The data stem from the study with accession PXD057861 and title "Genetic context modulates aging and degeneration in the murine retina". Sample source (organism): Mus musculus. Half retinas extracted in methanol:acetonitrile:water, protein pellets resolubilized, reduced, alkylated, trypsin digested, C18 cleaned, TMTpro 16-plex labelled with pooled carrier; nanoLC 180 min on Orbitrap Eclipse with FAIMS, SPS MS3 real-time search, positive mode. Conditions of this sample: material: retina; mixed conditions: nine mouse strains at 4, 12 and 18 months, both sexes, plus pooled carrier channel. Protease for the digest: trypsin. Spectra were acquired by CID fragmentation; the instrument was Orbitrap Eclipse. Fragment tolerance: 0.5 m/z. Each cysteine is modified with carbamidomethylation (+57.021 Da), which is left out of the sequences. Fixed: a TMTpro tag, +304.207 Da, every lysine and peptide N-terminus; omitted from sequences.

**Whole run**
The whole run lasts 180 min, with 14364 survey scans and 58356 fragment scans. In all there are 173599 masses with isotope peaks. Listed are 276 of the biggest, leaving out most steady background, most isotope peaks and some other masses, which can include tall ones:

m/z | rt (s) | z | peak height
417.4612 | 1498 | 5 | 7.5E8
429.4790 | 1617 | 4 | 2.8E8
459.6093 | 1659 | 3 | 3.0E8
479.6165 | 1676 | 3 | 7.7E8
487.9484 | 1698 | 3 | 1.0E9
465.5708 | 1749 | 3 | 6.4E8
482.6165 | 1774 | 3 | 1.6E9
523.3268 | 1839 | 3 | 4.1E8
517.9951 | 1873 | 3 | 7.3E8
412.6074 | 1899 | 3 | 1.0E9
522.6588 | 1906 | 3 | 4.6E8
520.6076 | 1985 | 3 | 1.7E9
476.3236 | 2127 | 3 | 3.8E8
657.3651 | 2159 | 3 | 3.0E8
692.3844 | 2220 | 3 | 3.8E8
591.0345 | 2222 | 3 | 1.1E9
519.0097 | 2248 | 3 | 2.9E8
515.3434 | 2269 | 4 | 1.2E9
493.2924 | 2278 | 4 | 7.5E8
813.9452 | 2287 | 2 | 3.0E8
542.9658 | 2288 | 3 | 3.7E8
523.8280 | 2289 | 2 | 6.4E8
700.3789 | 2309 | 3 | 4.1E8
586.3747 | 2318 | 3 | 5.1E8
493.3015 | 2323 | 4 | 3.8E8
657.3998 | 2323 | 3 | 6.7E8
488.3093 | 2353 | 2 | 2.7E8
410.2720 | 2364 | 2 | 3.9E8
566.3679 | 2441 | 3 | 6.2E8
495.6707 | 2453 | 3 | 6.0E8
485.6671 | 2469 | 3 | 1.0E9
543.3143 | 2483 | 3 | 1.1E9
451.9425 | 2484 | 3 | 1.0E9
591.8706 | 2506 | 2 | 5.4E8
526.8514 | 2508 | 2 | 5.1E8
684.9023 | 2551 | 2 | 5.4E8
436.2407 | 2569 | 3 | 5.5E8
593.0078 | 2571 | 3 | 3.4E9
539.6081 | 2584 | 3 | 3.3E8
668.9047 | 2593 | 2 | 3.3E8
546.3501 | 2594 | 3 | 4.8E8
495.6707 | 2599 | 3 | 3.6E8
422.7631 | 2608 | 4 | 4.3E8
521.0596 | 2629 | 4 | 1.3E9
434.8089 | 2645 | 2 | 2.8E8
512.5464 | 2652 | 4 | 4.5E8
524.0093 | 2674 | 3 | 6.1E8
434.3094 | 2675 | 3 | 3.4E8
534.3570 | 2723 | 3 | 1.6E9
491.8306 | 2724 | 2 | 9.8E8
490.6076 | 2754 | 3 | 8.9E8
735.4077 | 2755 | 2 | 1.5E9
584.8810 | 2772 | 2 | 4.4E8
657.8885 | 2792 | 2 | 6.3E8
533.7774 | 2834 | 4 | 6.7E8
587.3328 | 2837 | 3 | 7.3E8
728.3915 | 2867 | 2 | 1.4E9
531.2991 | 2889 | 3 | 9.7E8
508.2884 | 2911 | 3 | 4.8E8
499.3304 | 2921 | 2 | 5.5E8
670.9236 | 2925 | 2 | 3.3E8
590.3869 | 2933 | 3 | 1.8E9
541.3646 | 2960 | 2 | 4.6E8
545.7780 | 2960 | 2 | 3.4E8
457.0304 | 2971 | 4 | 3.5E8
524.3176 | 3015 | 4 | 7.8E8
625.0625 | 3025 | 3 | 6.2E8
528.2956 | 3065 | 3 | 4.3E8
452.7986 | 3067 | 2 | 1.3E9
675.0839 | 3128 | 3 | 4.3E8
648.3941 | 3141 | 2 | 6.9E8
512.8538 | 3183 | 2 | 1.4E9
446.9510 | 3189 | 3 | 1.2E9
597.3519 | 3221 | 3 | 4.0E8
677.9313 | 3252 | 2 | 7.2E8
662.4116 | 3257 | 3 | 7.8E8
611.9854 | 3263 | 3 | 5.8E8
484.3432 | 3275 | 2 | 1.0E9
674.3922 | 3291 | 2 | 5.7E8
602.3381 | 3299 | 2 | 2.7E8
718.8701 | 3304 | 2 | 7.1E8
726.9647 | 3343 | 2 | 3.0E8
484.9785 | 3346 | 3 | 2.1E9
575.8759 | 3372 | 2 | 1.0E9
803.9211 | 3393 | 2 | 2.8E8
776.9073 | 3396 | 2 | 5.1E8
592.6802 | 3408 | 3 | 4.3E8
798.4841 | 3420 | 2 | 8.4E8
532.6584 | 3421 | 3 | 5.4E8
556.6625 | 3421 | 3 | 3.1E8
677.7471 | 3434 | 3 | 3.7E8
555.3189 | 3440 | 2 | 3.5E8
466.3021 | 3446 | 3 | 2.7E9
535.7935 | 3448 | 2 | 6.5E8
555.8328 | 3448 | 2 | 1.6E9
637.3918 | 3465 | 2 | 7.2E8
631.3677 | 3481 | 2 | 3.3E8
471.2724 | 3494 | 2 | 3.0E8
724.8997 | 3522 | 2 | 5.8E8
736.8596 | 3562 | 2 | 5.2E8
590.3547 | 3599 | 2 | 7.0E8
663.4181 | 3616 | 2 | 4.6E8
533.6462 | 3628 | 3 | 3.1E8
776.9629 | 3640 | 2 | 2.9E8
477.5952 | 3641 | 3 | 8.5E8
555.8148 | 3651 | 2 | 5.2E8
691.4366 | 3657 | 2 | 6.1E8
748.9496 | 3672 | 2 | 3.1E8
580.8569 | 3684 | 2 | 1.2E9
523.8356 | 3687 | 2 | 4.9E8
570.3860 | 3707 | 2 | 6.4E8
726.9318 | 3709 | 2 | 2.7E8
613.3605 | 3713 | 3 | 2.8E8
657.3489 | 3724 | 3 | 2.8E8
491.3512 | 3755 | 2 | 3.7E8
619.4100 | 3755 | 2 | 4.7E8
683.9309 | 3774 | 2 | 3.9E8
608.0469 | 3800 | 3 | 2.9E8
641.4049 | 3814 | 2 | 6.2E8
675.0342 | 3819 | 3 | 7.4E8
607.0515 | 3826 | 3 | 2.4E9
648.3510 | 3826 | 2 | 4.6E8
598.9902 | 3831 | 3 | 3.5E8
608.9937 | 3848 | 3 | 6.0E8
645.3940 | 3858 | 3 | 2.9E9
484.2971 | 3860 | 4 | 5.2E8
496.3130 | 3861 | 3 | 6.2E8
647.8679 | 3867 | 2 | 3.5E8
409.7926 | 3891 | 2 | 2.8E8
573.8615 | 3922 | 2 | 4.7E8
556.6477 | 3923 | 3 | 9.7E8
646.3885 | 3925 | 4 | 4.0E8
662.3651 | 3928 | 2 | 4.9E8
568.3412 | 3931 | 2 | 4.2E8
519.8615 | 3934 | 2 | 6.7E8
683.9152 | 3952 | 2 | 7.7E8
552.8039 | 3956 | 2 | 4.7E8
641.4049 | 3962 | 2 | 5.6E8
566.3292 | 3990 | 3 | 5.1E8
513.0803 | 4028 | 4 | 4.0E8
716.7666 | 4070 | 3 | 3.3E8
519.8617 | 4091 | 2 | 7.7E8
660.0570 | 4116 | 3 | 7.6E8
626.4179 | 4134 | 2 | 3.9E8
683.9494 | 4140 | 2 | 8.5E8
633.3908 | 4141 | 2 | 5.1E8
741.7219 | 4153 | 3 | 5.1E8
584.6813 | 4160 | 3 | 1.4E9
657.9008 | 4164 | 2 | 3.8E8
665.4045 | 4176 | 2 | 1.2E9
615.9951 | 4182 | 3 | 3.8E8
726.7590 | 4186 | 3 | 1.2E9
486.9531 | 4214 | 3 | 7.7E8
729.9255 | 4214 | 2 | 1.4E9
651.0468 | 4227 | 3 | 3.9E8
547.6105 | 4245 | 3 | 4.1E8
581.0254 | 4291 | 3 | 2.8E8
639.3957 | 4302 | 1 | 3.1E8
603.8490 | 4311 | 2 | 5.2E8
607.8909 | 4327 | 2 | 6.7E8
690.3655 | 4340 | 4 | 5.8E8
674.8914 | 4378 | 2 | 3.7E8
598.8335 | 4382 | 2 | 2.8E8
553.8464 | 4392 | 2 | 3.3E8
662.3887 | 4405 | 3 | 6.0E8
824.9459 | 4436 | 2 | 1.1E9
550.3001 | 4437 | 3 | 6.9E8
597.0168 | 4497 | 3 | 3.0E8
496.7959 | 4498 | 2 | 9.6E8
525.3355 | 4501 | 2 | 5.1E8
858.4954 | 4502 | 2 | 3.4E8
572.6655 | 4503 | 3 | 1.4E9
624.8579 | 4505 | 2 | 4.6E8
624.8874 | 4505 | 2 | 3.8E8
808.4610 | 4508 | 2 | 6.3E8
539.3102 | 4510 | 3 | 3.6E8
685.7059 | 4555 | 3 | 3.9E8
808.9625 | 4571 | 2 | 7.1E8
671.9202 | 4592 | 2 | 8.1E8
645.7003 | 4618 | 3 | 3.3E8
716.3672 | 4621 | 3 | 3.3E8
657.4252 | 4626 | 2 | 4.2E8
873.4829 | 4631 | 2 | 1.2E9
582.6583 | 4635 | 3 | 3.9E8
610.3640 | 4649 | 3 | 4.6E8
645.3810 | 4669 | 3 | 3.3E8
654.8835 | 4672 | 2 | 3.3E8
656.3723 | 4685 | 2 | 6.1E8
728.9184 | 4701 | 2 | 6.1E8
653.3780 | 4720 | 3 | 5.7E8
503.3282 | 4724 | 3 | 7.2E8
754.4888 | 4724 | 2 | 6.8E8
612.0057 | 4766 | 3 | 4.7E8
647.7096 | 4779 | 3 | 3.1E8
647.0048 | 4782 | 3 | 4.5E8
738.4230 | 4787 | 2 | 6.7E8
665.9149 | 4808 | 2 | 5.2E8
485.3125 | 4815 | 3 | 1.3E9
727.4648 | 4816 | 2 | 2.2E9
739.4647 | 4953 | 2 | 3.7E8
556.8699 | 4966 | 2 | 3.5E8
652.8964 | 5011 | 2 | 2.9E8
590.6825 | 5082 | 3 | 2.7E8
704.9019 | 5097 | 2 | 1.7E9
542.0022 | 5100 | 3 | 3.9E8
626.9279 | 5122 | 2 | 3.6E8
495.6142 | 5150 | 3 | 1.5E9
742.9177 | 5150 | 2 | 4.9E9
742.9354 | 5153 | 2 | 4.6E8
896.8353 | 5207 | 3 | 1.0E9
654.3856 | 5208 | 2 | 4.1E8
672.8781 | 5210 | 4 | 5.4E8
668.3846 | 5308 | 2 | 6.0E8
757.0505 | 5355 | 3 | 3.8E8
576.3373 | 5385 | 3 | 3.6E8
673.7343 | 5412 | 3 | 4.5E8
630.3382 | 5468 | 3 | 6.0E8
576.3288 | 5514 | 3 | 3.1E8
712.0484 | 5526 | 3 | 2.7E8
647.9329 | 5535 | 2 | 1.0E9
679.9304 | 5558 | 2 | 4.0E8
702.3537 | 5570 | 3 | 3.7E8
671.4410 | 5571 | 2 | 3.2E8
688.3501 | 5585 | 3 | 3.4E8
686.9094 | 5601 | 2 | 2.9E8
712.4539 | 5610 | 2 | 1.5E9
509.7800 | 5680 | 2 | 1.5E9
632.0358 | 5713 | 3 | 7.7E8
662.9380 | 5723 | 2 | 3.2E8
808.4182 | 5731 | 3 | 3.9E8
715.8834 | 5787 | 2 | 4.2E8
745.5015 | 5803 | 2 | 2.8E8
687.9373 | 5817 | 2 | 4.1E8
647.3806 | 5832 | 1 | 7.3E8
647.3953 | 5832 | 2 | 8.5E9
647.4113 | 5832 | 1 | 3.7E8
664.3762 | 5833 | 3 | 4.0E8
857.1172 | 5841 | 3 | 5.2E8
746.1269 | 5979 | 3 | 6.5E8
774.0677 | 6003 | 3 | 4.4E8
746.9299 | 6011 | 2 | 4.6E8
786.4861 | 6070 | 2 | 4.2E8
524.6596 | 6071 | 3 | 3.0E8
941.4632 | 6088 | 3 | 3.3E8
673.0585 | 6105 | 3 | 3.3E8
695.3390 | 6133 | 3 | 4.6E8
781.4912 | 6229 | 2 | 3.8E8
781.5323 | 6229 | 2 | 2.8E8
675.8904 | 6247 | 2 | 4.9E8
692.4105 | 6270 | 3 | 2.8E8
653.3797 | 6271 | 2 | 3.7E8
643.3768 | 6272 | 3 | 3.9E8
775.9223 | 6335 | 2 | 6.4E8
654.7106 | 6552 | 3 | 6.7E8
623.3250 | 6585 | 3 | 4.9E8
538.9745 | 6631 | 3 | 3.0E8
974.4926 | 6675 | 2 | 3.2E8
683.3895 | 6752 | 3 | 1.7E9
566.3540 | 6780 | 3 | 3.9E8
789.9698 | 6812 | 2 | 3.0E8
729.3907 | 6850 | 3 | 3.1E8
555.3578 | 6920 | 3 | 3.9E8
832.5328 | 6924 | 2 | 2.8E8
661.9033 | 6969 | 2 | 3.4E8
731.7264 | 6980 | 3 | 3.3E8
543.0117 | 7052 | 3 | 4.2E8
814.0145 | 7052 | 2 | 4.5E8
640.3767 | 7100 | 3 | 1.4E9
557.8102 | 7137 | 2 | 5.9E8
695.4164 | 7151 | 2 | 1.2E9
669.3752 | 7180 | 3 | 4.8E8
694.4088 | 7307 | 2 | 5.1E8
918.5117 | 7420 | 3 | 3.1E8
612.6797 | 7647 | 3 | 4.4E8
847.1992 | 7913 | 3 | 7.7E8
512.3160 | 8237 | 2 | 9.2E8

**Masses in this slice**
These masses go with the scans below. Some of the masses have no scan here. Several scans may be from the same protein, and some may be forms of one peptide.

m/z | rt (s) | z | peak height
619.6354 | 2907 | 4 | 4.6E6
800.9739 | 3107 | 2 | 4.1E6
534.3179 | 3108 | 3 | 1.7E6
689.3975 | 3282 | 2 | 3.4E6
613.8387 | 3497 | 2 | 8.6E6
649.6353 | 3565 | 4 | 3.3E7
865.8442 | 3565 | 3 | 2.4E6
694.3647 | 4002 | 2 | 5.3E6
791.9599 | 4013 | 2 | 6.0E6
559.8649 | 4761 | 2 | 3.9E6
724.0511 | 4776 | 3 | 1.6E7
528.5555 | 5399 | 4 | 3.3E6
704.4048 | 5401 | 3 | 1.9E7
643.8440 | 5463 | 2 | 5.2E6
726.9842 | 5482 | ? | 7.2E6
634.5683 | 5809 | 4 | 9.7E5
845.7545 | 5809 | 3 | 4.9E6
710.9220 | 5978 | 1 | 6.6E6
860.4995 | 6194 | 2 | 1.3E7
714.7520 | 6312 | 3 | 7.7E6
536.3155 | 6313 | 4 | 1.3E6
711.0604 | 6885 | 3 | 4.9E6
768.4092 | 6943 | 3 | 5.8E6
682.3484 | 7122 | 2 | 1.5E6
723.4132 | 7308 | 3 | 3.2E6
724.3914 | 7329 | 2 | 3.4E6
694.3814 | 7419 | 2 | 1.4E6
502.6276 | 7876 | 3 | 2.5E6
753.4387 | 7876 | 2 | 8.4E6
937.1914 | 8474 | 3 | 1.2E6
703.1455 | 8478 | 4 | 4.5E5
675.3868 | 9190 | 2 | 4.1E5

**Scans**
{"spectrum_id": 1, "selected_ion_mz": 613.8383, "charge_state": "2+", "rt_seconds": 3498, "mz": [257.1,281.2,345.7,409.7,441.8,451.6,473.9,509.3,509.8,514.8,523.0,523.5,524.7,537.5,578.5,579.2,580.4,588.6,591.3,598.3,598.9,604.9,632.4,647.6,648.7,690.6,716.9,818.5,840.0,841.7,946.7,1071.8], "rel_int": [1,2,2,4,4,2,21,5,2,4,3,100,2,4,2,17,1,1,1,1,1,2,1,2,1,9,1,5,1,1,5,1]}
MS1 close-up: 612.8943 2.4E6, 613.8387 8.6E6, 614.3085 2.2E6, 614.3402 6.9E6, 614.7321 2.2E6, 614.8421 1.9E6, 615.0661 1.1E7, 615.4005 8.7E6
Candidate: GQTVQQVY, 0.80; other, 0.20
From: Myosin-1 (Myh1, Q5SX40) (or a close relative), if the peptide is right
Assignments:
537.5  y4
604.9  prec-18^2
690.6  b4
818.5  b5
946.7  b6

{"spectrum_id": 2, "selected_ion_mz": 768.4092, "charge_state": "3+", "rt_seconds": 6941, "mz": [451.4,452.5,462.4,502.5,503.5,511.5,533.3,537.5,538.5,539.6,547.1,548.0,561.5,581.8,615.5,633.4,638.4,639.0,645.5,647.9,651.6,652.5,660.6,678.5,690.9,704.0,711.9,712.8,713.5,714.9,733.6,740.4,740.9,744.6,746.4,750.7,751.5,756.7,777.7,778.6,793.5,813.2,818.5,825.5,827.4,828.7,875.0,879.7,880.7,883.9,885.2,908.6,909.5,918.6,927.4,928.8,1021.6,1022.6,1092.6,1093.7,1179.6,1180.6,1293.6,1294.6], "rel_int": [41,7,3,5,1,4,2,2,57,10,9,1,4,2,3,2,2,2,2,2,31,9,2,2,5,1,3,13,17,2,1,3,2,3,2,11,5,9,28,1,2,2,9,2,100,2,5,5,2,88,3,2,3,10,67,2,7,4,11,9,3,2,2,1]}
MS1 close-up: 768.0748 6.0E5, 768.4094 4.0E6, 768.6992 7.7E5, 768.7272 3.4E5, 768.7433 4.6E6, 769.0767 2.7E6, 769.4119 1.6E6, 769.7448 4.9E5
Candidate: MEIDDLASNMEVISK, 0.99
From: Myosin-1 (Myh1, Q5SX40)
Assignments:
451.4  y1
452.5  y1+i
537.5  a2
538.5  y2
539.6  y2+i
547.1  b7^2
638.4  b9-18^2
651.6  y3
652.5  y3+i
712.8  b10^2
750.7  y4
751.5  y4+i
777.7  b11^2
793.5  b4
827.4  b12^2
879.7  y5
880.7  y5+i
883.9  b13^2
908.6  b5
927.4  b14^2
1021.6  b6
1022.6  b6+i
1092.6  b7
1093.7  b7+i
1179.6  b8
1180.6  b8+i
1293.6  b9
1294.6  b9+i

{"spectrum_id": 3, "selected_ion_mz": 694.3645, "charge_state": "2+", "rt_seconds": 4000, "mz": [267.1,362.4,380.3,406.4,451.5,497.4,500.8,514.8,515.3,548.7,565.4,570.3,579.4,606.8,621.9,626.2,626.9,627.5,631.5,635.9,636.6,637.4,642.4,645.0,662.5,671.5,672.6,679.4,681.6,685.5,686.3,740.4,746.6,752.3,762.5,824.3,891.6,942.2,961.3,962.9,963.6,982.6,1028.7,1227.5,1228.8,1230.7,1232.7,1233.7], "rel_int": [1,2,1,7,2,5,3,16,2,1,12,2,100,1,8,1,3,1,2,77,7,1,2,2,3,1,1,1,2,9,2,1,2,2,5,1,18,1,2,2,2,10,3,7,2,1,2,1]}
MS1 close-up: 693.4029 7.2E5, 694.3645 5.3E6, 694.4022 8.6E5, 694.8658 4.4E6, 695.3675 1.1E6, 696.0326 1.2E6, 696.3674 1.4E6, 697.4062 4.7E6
Candidate: TPGAMEHELV, 0.99
From: Myosin-1 (Myh1, Q5SX40) (or a close relative)
Assignments:
406.4  b1
497.4  y4
514.8  b7^2
579.4  b8^2
631.5  b4
635.9  b9^2
685.5  prec-18^2
762.5  b5
891.6  b6
982.6  y9
1028.7  b7

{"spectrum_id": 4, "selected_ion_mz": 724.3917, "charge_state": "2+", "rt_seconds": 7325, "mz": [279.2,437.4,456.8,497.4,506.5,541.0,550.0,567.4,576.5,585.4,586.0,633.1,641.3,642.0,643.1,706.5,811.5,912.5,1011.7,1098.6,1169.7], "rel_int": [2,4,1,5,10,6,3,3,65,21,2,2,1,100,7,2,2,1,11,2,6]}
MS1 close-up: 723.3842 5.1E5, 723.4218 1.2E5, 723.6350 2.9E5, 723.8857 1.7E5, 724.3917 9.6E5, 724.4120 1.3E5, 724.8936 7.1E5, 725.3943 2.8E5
Candidate: GSSFQTVSALF, 0.90
From: Myosin-1 (Myh1, Q5SX40) (or a close relative)
Assignments:
279.2  y2
437.4  y4
811.5  b5
1011.7  b7
1098.6  b8
1169.7  b9

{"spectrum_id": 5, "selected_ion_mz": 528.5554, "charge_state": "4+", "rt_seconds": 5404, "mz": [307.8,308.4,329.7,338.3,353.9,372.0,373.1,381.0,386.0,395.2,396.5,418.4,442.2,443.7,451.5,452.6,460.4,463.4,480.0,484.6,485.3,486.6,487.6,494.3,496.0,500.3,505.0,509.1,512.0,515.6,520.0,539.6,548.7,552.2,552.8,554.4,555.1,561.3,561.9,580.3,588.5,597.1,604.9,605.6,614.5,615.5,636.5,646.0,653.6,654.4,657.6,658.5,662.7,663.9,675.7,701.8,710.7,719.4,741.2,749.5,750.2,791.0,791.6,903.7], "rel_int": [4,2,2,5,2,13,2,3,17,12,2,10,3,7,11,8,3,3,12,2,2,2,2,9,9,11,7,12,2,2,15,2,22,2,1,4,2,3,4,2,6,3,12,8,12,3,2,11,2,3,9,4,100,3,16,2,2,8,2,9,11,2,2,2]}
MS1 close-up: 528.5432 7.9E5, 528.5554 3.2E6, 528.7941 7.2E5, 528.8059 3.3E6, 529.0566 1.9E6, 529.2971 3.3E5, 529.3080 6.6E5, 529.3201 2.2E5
Candidate: LLGSIDIDHTQYK, 0.99
From: Myosin-1 (Myh1, Q5SX40) (or a close relative)
Assignments:
372.0  y3^2
418.4  b1
451.5  y1
480.0  y9^3
509.1  b7^2 or y10^3
548.7  y6^2
588.5  b3
604.9  y7^2
614.5  y2
615.5  y2+i
657.6  b4-18
658.5  b4-18+i
662.7  y8^2
675.7  b4
719.4  y9^2
749.5  b11^2
903.7  b6

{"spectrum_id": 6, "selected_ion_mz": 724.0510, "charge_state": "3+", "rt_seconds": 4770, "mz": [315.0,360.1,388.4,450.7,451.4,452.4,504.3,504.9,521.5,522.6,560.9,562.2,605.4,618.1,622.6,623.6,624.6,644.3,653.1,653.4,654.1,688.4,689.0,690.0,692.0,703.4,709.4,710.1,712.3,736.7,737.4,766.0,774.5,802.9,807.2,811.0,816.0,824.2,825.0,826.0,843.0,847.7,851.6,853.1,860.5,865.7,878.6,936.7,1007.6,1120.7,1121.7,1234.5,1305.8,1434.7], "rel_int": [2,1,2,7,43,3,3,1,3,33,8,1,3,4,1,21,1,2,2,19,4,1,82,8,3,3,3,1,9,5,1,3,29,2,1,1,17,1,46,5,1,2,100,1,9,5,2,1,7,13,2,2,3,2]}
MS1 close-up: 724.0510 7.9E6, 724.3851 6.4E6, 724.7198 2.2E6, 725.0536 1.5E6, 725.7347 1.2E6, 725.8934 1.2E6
Candidate: AEDEEEINAELTAK, 0.99
From: Myosin-1 (Myh1, Q5SX40) (or a close relative)
Assignments:
451.4  y1
452.4  y1+i
522.6  y2
560.9  b7^2
618.1  b8^2
623.6  y3
624.6  y3+i
653.4  b9^2
736.7  y4
774.5  b11^2
816.0  b12-18^2
825.0  b12^2
851.6  b13-18^2
860.5  b13^2 or b5-18
865.7  y5
878.6  b5
936.7  y6
1007.6  b6
1120.7  b7
1121.7  b7+i
1305.8  b9
1434.7  b10

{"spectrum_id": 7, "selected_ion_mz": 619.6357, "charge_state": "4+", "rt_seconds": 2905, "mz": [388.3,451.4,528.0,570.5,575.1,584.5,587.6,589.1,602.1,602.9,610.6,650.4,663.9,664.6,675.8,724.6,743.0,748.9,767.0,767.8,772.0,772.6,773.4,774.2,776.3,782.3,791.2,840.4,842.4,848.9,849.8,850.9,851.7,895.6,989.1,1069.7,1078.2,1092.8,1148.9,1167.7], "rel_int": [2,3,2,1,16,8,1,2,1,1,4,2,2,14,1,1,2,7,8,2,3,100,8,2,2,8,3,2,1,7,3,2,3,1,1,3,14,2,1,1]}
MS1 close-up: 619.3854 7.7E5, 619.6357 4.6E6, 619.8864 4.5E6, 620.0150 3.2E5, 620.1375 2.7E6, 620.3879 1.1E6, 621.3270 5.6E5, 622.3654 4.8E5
Candidate: SNNFQKPKPAK, 0.90
From: Myosin-1 (Myh1, Q5SX40) (or a close relative)
Assignments:
451.4  y1
575.1  y5^2
664.6  b6^2
782.3  y6-18^2
791.2  y6^2

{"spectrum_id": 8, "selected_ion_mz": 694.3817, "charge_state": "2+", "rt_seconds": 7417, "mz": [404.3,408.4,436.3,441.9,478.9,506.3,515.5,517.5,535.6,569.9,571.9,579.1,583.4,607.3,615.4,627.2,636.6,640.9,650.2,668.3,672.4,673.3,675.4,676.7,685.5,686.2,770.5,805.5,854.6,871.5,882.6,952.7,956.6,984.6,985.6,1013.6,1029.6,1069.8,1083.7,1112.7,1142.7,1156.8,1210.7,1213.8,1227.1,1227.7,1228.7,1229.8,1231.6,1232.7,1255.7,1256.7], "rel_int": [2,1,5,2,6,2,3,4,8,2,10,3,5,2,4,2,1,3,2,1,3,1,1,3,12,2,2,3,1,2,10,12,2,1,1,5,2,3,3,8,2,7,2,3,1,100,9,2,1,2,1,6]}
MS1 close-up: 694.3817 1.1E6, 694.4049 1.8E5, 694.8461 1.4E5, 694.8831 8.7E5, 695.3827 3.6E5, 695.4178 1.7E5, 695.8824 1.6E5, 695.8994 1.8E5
Candidate: MFLWMVTR, 0.99
From: Myosin-1 (Myh1, Q5SX40) (or a close relative)
Assignments:
408.4  a1
436.3  b1
583.4  b2
685.5  prec-18^2
805.5  y6
882.6  b4
952.7  y7
1013.6  b5
1112.7  b6
1213.8  b7

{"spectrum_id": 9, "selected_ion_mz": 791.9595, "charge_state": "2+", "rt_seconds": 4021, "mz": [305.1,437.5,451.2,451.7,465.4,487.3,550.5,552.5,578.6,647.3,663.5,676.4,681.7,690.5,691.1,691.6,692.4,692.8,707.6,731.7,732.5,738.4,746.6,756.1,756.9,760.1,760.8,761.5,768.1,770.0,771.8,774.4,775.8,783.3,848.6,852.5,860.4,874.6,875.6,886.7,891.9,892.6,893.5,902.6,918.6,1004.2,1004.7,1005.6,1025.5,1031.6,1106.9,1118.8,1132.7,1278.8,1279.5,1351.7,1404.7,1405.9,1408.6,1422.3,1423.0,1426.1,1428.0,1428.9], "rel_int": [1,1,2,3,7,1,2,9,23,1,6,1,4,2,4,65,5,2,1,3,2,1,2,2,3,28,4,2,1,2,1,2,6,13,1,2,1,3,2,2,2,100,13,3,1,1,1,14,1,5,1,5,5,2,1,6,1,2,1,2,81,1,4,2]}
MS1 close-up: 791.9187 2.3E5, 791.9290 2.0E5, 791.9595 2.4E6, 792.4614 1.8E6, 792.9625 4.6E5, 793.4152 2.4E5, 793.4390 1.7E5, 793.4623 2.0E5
Candidate: CIIPNETK, 0.50; CLIPNETK, 0.50
From: Myosin-1 (Myh1, Q5SX40) (or a close relative)
Assignments for the leading candidate:
451.7  y1
465.4  b1
552.5  y2
578.6  b2
681.7  y3
691.6  b3
692.4  b3+i
783.3  prec-18^2
892.6  y5
893.5  y5+i
902.6  b5
1005.6  y6
1031.6  b6
1118.8  y7
1132.7  b7

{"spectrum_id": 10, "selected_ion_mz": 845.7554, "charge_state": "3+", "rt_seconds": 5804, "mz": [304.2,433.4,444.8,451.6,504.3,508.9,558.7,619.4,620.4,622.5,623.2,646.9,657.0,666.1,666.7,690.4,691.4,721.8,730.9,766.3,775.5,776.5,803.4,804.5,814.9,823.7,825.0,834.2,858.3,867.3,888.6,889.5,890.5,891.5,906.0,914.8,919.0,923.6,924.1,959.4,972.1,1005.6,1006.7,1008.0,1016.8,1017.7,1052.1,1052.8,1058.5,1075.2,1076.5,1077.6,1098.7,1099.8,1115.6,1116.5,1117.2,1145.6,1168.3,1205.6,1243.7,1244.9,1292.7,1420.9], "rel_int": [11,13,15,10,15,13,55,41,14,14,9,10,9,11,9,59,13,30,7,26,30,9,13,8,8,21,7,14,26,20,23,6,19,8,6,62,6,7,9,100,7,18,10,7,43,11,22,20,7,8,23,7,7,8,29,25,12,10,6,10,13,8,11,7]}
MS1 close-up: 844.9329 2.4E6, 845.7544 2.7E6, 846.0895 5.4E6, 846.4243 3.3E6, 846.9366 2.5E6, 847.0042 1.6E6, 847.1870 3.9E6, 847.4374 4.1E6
Candidate: NDLQLQVQSEADSLADAEER, 0.99
From: Myosin-1 (Myh1, Q5SX40) (or a close relative)
Assignments:
304.2  y2
433.4  y3
444.8  b5^2
504.3  y4
508.9  b6^2
558.7  b7^2
619.4  y5 or a3
622.5  b8^2
646.9  y12^2
666.1  b9^2
690.4  y6
691.4  y6+i
721.8  b10-18^2
766.3  b11^2
775.5  b4
776.5  b4+i
803.4  y7
804.5  y7+i
823.7  b12^2
858.3  b13-18^2
867.3  b13^2
888.6  b5
889.5  b5+i
890.5  y8
891.5  y8+i
914.8  b14-18^2
923.6  b14^2
959.4  b15^2
1005.6  y9
1006.7  y9+i
1016.8  b16^2
1052.1  b17^2
1058.5  y10-18
1076.5  y10
1077.6  y10+i
1098.7  b7-17
1115.6  b7
1116.5  b7+i
1205.6  y11
1243.7  b8
1244.9  b8+i
1292.7  y12
1420.9  y13

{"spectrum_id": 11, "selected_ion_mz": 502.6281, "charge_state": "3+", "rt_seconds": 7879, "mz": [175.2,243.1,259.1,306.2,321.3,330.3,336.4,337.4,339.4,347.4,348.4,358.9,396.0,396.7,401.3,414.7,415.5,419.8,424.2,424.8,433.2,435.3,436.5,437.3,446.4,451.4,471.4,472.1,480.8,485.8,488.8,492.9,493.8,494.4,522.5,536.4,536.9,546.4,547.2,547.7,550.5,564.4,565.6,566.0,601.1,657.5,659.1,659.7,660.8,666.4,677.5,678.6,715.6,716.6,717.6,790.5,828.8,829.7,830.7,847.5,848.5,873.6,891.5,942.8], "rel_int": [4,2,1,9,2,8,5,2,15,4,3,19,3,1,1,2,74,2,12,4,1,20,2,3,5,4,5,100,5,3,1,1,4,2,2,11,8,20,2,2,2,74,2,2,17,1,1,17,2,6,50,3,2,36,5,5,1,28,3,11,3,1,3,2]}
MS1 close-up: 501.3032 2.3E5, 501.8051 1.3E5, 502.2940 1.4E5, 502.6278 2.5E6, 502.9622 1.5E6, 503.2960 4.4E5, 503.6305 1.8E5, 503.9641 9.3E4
Candidate: AGLLGLLEEMR, 0.99
From: Myosin-1 (Myh1, Q5SX40) (or a close relative)
Assignments:
175.2  y1
306.2  y2
339.4  y5^2
358.9  b5^2
396.0  y6^2
415.5  b6^2
424.2  y7^2
435.3  y3
436.5  y3+i
472.1  b7^2
480.8  y8^2
536.4  b8^2
546.4  b3
547.2  b3+i
564.4  y4
565.6  y4+i
601.1  b9^2
659.7  b4
660.8  b4+i
666.4  b10^2
677.5  y5
678.6  y5+i
716.6  b5
717.6  b5+i
790.5  y6
829.7  b6
830.7  b6+i
847.5  y7
848.5  y7+i

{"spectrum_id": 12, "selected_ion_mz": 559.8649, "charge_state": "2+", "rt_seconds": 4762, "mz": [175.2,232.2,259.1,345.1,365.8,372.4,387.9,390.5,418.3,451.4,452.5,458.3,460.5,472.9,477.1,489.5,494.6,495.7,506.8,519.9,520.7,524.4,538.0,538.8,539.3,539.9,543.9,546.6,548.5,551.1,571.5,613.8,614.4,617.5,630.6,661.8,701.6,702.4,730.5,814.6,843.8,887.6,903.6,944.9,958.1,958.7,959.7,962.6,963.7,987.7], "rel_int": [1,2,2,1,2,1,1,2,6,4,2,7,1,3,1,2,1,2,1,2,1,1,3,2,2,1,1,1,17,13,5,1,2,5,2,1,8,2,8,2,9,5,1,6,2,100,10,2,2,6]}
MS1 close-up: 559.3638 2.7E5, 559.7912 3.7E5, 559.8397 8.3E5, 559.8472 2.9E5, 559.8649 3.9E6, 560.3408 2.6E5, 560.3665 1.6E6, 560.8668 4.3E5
Candidate: LAQLITR, 0.50; LAQIITR, 0.50
From: Myosin-1 (Myh1, Q5SX40) (or a close relative)
Assignments for the leading candidate:
259.1  y2-17
418.3  b1
489.5  b2
551.1  prec-18^2
617.5  b3
701.6  y6
702.4  y6+i
730.5  b4
843.8  b5
944.9  b6

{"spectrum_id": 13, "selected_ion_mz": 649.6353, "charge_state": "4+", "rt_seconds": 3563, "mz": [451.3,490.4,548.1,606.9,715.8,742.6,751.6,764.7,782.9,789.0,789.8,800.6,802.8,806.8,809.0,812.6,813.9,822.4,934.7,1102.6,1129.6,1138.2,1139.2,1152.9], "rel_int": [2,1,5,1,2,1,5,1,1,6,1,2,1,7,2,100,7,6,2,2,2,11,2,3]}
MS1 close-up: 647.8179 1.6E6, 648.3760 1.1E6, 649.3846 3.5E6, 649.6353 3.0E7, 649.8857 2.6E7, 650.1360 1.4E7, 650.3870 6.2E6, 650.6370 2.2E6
Candidate: KLEDECSELKK, 0.90
From: Myosin-1 (Myh1, Q5SX40) (or a close relative)
Assignments:
451.3  y1
548.1  b4^2
715.8  b10^3
751.6  y7^2

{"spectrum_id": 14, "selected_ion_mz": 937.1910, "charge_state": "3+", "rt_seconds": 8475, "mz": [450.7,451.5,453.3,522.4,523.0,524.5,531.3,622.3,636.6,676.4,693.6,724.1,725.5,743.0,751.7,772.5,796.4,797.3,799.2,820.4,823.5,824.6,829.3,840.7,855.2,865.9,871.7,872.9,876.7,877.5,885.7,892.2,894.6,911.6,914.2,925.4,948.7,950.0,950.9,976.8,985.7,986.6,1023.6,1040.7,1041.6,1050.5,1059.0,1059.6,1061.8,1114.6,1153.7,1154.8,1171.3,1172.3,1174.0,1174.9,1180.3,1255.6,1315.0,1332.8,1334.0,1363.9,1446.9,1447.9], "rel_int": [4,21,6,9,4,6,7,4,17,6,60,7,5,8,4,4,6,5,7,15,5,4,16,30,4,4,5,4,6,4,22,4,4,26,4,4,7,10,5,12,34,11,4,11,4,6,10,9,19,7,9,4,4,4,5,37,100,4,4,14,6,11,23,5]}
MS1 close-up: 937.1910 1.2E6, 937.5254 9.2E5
Candidate: GTLEDQIISANPLLEAFGNAK, 0.99
From: Myosin-1 (Myh1, Q5SX40) (or a close relative)
Assignments:
451.5  y1
522.4  y2
636.6  y3
693.6  y4
724.1  b11^2
772.5  b12^2
820.4  b5 or b13-18^2
829.3  b13^2
840.7  y5
885.7  b14^2
894.6  y6-17
911.6  y6
948.7  b6
950.0  b15^2
976.8  b16-18^2
985.7  b16^2
1040.7  y7
1041.6  y7+i
1059.0  b17^2
1061.8  b7
1153.7  y8
1154.8  y8+i
1174.9  b8
1180.3  b20^2
1332.8  b10
1334.0  b10+i
1363.9  y10
1446.9  b11
1447.9  b11+i

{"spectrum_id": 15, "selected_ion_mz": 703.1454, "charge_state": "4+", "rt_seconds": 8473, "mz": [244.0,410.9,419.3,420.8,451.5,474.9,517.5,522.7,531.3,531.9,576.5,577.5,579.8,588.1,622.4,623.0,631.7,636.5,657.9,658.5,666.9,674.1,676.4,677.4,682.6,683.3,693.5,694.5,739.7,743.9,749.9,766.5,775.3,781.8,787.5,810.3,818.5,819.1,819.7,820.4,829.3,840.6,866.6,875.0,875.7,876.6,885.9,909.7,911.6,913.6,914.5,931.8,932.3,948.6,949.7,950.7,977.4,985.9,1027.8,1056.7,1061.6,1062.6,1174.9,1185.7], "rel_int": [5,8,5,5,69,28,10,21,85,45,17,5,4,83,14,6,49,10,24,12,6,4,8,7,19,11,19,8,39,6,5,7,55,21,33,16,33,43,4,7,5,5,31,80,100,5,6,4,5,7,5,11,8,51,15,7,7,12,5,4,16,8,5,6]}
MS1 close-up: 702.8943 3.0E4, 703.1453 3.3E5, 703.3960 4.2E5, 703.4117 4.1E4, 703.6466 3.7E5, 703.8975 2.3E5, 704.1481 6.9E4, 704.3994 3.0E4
The same neutral mass as scan 14, at another charge and at about the same time. Recurring here: that scan's b8, b13^2, b16^2, y1, y3, y4, y5 and y6.
Candidate: GTLEDQIISANPLLEAFGNAK, 0.99
From: Myosin-1 (Myh1, Q5SX40) (or a close relative)
Assignments:
410.9  b5^2
420.8  y5^2
451.5  y1
474.9  b6^2
576.5  b3
588.1  b8^2
631.7  b9^2
636.5  y3
657.9  b10-18^2
666.9  b10^2
676.4  y4-17
682.6  y10^2
693.5  y4
694.5  y4+i
739.7  y11^2
775.3  y12^2
818.5  y13^2
829.3  b13^2
840.6  y5
875.0  y14^2
911.6  y6
931.8  y15^2
948.6  b6
949.7  b6+i
985.9  b16^2
1061.6  b7
1062.6  b7+i
1174.9  b8

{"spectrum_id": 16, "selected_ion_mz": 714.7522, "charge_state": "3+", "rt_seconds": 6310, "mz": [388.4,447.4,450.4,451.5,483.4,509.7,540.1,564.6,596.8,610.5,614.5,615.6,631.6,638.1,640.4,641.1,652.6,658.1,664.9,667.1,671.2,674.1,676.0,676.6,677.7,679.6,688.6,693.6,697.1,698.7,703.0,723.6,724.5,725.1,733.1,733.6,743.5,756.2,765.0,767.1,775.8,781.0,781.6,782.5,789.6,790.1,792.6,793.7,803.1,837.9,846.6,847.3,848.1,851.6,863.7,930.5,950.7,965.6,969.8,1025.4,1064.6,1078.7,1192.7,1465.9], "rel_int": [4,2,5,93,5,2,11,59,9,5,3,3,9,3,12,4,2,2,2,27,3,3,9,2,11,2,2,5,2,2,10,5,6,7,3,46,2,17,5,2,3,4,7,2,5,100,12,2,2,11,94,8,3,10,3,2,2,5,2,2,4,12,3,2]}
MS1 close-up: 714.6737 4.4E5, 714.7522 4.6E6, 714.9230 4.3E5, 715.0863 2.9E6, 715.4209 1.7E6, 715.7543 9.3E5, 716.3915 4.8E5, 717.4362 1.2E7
Candidate: AAYLQNLNSADLLK, 0.99
From: Myosin-1 (Myh1, Q5SX40)
Assignments:
447.4  b2
451.5  y1
540.1  b7^2
564.6  y2
596.8  b8^2
610.5  b3
631.6  b9-18^2
640.4  b9^2
667.1  b10-18^2
676.0  b10^2
677.7  y3
723.6  b4
724.5  b11-18^2
733.6  b11^2
767.1  y11^2
781.0  b12-18^2
790.1  b12^2
792.6  y4
793.7  y4+i
837.9  b13-18^2 or b13-17^2
846.6  b13^2
851.6  b5
863.7  y5
950.7  y6
965.6  b6
1064.6  y7
1078.7  b7
1192.7  b8
1465.9  b11

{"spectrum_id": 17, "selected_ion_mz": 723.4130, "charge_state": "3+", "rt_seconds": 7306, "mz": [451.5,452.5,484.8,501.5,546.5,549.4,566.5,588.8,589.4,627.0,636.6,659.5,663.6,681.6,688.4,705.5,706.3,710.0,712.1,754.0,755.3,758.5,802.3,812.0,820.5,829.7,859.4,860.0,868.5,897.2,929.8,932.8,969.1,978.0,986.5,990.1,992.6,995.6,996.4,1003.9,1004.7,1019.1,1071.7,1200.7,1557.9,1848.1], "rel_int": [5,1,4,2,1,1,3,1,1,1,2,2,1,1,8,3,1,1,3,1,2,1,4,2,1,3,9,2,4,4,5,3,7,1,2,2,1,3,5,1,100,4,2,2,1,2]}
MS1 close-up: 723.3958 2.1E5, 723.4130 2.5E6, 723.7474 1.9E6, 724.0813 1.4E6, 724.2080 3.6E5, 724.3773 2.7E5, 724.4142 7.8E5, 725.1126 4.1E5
Candidate: AGLLGLLEEMRDDK, 0.99
From: Myosin-1 (Myh1, Q5SX40) (or a close relative)
Assignments:
451.5  y1
452.5  y1+i
484.8  y5^2
566.5  y2
802.3  b12^2
829.7  b6
859.4  b13^2 or y12-18^2
868.5  y12^2
897.2  y13^2

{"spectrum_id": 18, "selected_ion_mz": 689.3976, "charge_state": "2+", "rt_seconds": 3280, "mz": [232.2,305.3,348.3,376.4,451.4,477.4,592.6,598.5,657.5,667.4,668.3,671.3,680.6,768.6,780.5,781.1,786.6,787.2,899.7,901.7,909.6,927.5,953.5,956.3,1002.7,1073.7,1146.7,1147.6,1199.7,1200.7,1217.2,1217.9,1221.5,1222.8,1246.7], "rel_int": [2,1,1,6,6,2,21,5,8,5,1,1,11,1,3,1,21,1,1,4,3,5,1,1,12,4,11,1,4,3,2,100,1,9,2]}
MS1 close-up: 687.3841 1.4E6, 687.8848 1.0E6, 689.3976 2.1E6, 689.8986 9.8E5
Candidate: ATDTSFK, 0.98
From: Myosin-1 (Myh1, Q5SX40) (or a close relative)
Assignments:
376.4  b1
451.4  y1
477.4  b2
592.6  b3
598.5  y2
667.4  y3-18
668.3  y3-18+i
680.6  prec-18^2
780.5  b5
786.6  y4
901.7  y5
909.6  b6-18
927.5  b6
1002.7  y6

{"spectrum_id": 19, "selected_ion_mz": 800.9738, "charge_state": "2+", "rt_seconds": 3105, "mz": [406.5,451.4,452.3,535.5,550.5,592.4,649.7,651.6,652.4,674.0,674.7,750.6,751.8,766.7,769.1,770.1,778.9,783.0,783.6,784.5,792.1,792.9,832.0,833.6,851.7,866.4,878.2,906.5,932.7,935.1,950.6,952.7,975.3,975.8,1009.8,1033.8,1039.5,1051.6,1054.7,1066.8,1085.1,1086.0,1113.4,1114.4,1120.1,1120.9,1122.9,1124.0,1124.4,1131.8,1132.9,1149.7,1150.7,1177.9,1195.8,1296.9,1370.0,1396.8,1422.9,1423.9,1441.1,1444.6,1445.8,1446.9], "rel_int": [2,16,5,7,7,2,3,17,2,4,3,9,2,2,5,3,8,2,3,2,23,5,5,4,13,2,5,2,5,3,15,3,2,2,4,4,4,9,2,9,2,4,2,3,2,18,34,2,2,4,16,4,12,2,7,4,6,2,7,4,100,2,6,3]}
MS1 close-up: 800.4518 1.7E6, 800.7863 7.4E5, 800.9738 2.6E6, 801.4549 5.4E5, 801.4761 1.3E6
Candidate: TEGGTTVTVK, 0.99
From: Myosin-1 (Myh1, Q5SX40)
Assignments:
406.5  b1
451.4  y1
452.3  y1+i
535.5  b2
550.5  y2
592.4  b3
651.6  y3
652.4  y3+i
750.6  y4 or b5
792.1  prec-18^2
851.7  y5
932.7  b7-18
950.6  b7
952.7  y6
1009.8  y7
1033.8  b8-18
1051.6  b8
1066.8  y8
1122.9  a9
1132.9  b9-18
1150.7  b9
1195.8  y9

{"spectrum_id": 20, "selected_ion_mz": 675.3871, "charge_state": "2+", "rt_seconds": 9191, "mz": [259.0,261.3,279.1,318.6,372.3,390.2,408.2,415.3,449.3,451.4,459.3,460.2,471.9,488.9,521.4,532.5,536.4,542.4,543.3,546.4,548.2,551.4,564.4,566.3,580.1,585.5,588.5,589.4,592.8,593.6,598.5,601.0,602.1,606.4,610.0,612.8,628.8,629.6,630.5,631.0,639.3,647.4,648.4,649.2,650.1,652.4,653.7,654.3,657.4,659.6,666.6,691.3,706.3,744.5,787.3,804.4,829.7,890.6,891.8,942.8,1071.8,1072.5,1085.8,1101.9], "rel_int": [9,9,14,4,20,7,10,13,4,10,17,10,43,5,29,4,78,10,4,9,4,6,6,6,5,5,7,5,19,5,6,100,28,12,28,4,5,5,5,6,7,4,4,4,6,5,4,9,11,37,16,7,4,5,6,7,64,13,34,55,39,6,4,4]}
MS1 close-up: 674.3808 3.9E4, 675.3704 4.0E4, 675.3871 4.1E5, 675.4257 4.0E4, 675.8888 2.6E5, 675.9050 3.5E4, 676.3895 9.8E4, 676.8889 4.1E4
Against scan 11, the neutral mass is about 156.10 Da lighter. The peaks in common include that scan's b3, b4 and b6. Moved by the same mass: scan 11's y3 to 279.1 (y2 here), y4 to 408.2 (y3 here), y5 to 521.4 (y4 here), y7 to 691.3 (y6 here).
Candidate: AGLLGLLEEM, 0.99
From: Myosin-1 (Myh1, Q5SX40) (or a close relative)
Assignments:
261.3  y2-18
279.1  y2
390.2  y3-18
408.2  y3
415.3  b2-18
521.4  y4
546.4  b3
659.6  b4
666.6  prec-18^2
691.3  y6
829.7  b6
942.8  b7
1071.8  b8

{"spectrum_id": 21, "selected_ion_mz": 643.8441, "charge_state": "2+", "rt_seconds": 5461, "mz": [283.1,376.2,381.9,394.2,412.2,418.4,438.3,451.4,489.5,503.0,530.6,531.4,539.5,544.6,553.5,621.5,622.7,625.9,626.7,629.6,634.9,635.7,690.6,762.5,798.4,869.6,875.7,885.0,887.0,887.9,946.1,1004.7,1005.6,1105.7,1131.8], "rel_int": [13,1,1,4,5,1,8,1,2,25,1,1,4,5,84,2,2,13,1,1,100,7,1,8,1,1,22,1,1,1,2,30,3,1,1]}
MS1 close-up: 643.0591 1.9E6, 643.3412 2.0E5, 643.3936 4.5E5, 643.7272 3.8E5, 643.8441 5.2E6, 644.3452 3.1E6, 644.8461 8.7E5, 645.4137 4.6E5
Candidate: LASADIETY, 0.99
From: Myosin-1 (Myh1, Q5SX40) (or a close relative)
Assignments:
283.1  y2
394.2  y3-18
412.2  y3
418.4  b1
489.5  b2
634.9  prec-18^2
762.5  b5
875.7  b6
1004.7  b7
1005.6  b7+i
1105.7  b8

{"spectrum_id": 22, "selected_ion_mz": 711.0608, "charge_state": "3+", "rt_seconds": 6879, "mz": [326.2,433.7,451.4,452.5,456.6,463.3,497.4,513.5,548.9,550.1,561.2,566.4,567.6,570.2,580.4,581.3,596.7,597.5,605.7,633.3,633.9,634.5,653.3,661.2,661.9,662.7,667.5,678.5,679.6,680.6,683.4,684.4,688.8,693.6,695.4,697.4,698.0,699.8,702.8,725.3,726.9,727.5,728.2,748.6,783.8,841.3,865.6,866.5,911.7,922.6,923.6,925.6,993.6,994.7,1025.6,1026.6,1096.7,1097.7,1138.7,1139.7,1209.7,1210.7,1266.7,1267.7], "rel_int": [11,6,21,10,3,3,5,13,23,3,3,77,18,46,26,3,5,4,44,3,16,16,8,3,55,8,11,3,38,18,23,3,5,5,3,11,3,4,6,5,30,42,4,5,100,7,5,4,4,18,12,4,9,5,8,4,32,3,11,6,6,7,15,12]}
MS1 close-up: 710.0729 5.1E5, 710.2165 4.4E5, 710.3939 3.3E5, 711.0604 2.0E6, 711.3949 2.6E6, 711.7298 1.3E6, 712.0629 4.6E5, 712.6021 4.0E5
Candidate: AGTVDYNIAGWLDK, 0.99
From: Myosin-1 (Myh1, Q5SX40)
Assignments:
451.4  y1
497.4  y6^2
513.5  b7^2
566.4  y2
567.6  y2+i
570.2  b8^2
605.7  b9^2
633.9  b10^2
679.6  y3
680.6  y3+i
683.4  y9-18^2
726.9  b11^2
748.6  b5
783.8  b12^2
865.6  y4
911.7  b6
922.6  y5
923.6  y5+i
993.6  y6
994.7  y6+i
1025.6  b7
1026.6  b7+i
1138.7  b8
1139.7  b8+i
1209.7  b9
1266.7  b10
1267.7  b10+i

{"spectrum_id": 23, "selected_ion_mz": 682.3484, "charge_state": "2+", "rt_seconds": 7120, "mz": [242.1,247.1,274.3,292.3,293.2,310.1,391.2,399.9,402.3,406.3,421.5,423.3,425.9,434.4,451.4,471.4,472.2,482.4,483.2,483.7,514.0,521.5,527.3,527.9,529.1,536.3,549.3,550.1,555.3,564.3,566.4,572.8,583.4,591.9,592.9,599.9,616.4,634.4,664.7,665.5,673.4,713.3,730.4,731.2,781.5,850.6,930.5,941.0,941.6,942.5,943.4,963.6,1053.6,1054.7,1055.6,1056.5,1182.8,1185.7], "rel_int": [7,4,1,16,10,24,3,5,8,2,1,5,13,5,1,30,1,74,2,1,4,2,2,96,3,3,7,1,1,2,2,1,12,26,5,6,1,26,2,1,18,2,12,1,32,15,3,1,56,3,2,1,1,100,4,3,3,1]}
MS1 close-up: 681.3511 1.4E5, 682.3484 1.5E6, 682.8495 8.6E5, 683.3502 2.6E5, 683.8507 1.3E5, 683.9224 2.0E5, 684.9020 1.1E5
Candidate: ESIFCIQY, 0.99
From: Myosin-1 (Myh1, Q5SX40) (or a close relative)
Assignments:
292.3  y2-18
310.1  y2
423.3  y3
434.4  b1
566.4  y4-17
583.4  y4
634.4  b3
673.4  prec-18^2
730.4  y5
781.5  b4
930.5  y7
941.6  b5
942.5  b5+i
1054.7  b6
1055.6  b6+i
1182.8  b7

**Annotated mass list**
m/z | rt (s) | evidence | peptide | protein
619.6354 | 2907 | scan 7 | SNNFQKPKPAK | Myh1 (or a close relative)
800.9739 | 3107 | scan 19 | TEGGTTVTVK | Myh1
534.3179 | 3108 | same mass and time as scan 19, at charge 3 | TEGGTTVTVK | Myh1
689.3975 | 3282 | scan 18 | ATDTSFK | Myh1 (or a close relative)
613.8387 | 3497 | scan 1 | GQTVQQVY (uncertain) | Myh1 (or a close relative), if the peptide is right
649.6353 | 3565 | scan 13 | KLEDECSELKK | Myh1 (or a close relative)
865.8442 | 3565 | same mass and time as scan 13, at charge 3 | KLEDECSELKK | Myh1 (or a close relative)
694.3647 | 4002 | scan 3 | TPGAMEHELV | Myh1 (or a close relative)
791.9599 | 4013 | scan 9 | CIIPNETK (I or L uncertain) | Myh1 (or a close relative)
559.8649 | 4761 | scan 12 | LAQLITR (I or L uncertain) | Myh1 (or a close relative)
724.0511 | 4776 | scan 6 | AEDEEEINAELTAK | Myh1 (or a close relative)
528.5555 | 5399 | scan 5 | LLGSIDIDHTQYK | Myh1 (or a close relative)
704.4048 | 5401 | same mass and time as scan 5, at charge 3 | LLGSIDIDHTQYK | Myh1 (or a close relative)
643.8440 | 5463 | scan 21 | LASADIETY | Myh1 (or a close relative)
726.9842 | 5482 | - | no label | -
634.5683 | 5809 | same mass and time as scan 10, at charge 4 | NDLQLQVQSEADSLADAEER | Myh1 (or a close relative)
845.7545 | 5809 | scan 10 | NDLQLQVQSEADSLADAEER | Myh1 (or a close relative)
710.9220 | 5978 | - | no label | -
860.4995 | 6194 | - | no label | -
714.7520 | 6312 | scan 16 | AAYLQNLNSADLLK | Myh1
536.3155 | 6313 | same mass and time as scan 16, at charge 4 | AAYLQNLNSADLLK | Myh1
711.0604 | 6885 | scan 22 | AGTVDYNIAGWLDK | Myh1
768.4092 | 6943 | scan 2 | MEIDDLASNMEVISK | Myh1
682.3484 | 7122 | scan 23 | ESIFCIQY | Myh1 (or a close relative)
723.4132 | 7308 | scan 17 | AGLLGLLEEMRDDK | Myh1 (or a close relative)
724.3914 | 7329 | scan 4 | GSSFQTVSALF | Myh1 (or a close relative)
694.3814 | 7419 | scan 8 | MFLWMVTR | Myh1 (or a close relative)
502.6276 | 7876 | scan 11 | AGLLGLLEEMR | Myh1 (or a close relative)
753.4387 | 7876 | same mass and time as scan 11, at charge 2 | AGLLGLLEEMR | Myh1 (or a close relative)
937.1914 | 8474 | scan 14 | GTLEDQIISANPLLEAFGNAK | Myh1 (or a close relative)
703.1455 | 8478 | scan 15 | GTLEDQIISANPLLEAFGNAK | Myh1 (or a close relative)
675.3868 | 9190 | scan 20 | AGLLGLLEEM | Myh1 (or a close relative)

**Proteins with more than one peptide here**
- Scans 2, 3, 4, 5, 6, 7, 8, 9, 10, 11, 12, 13, 14, 15, 16, 17, 18, 19, 20, 21, 22 and 23: 21 peptides of Myosin-1 (Myh1, Q5SX40). These scans cover residues 64-73, 217-237, 261-269, 387-400, 438-445, 546-552, 563-573, 586-599, 648-658, 679-696, 752-764, 774-794, 816-823, 892-911, 933-946, 949-959 and 1233-1247 of its 1942 residues. 17 of the peptides could also come from a close relative. Scan 1 may belong here too.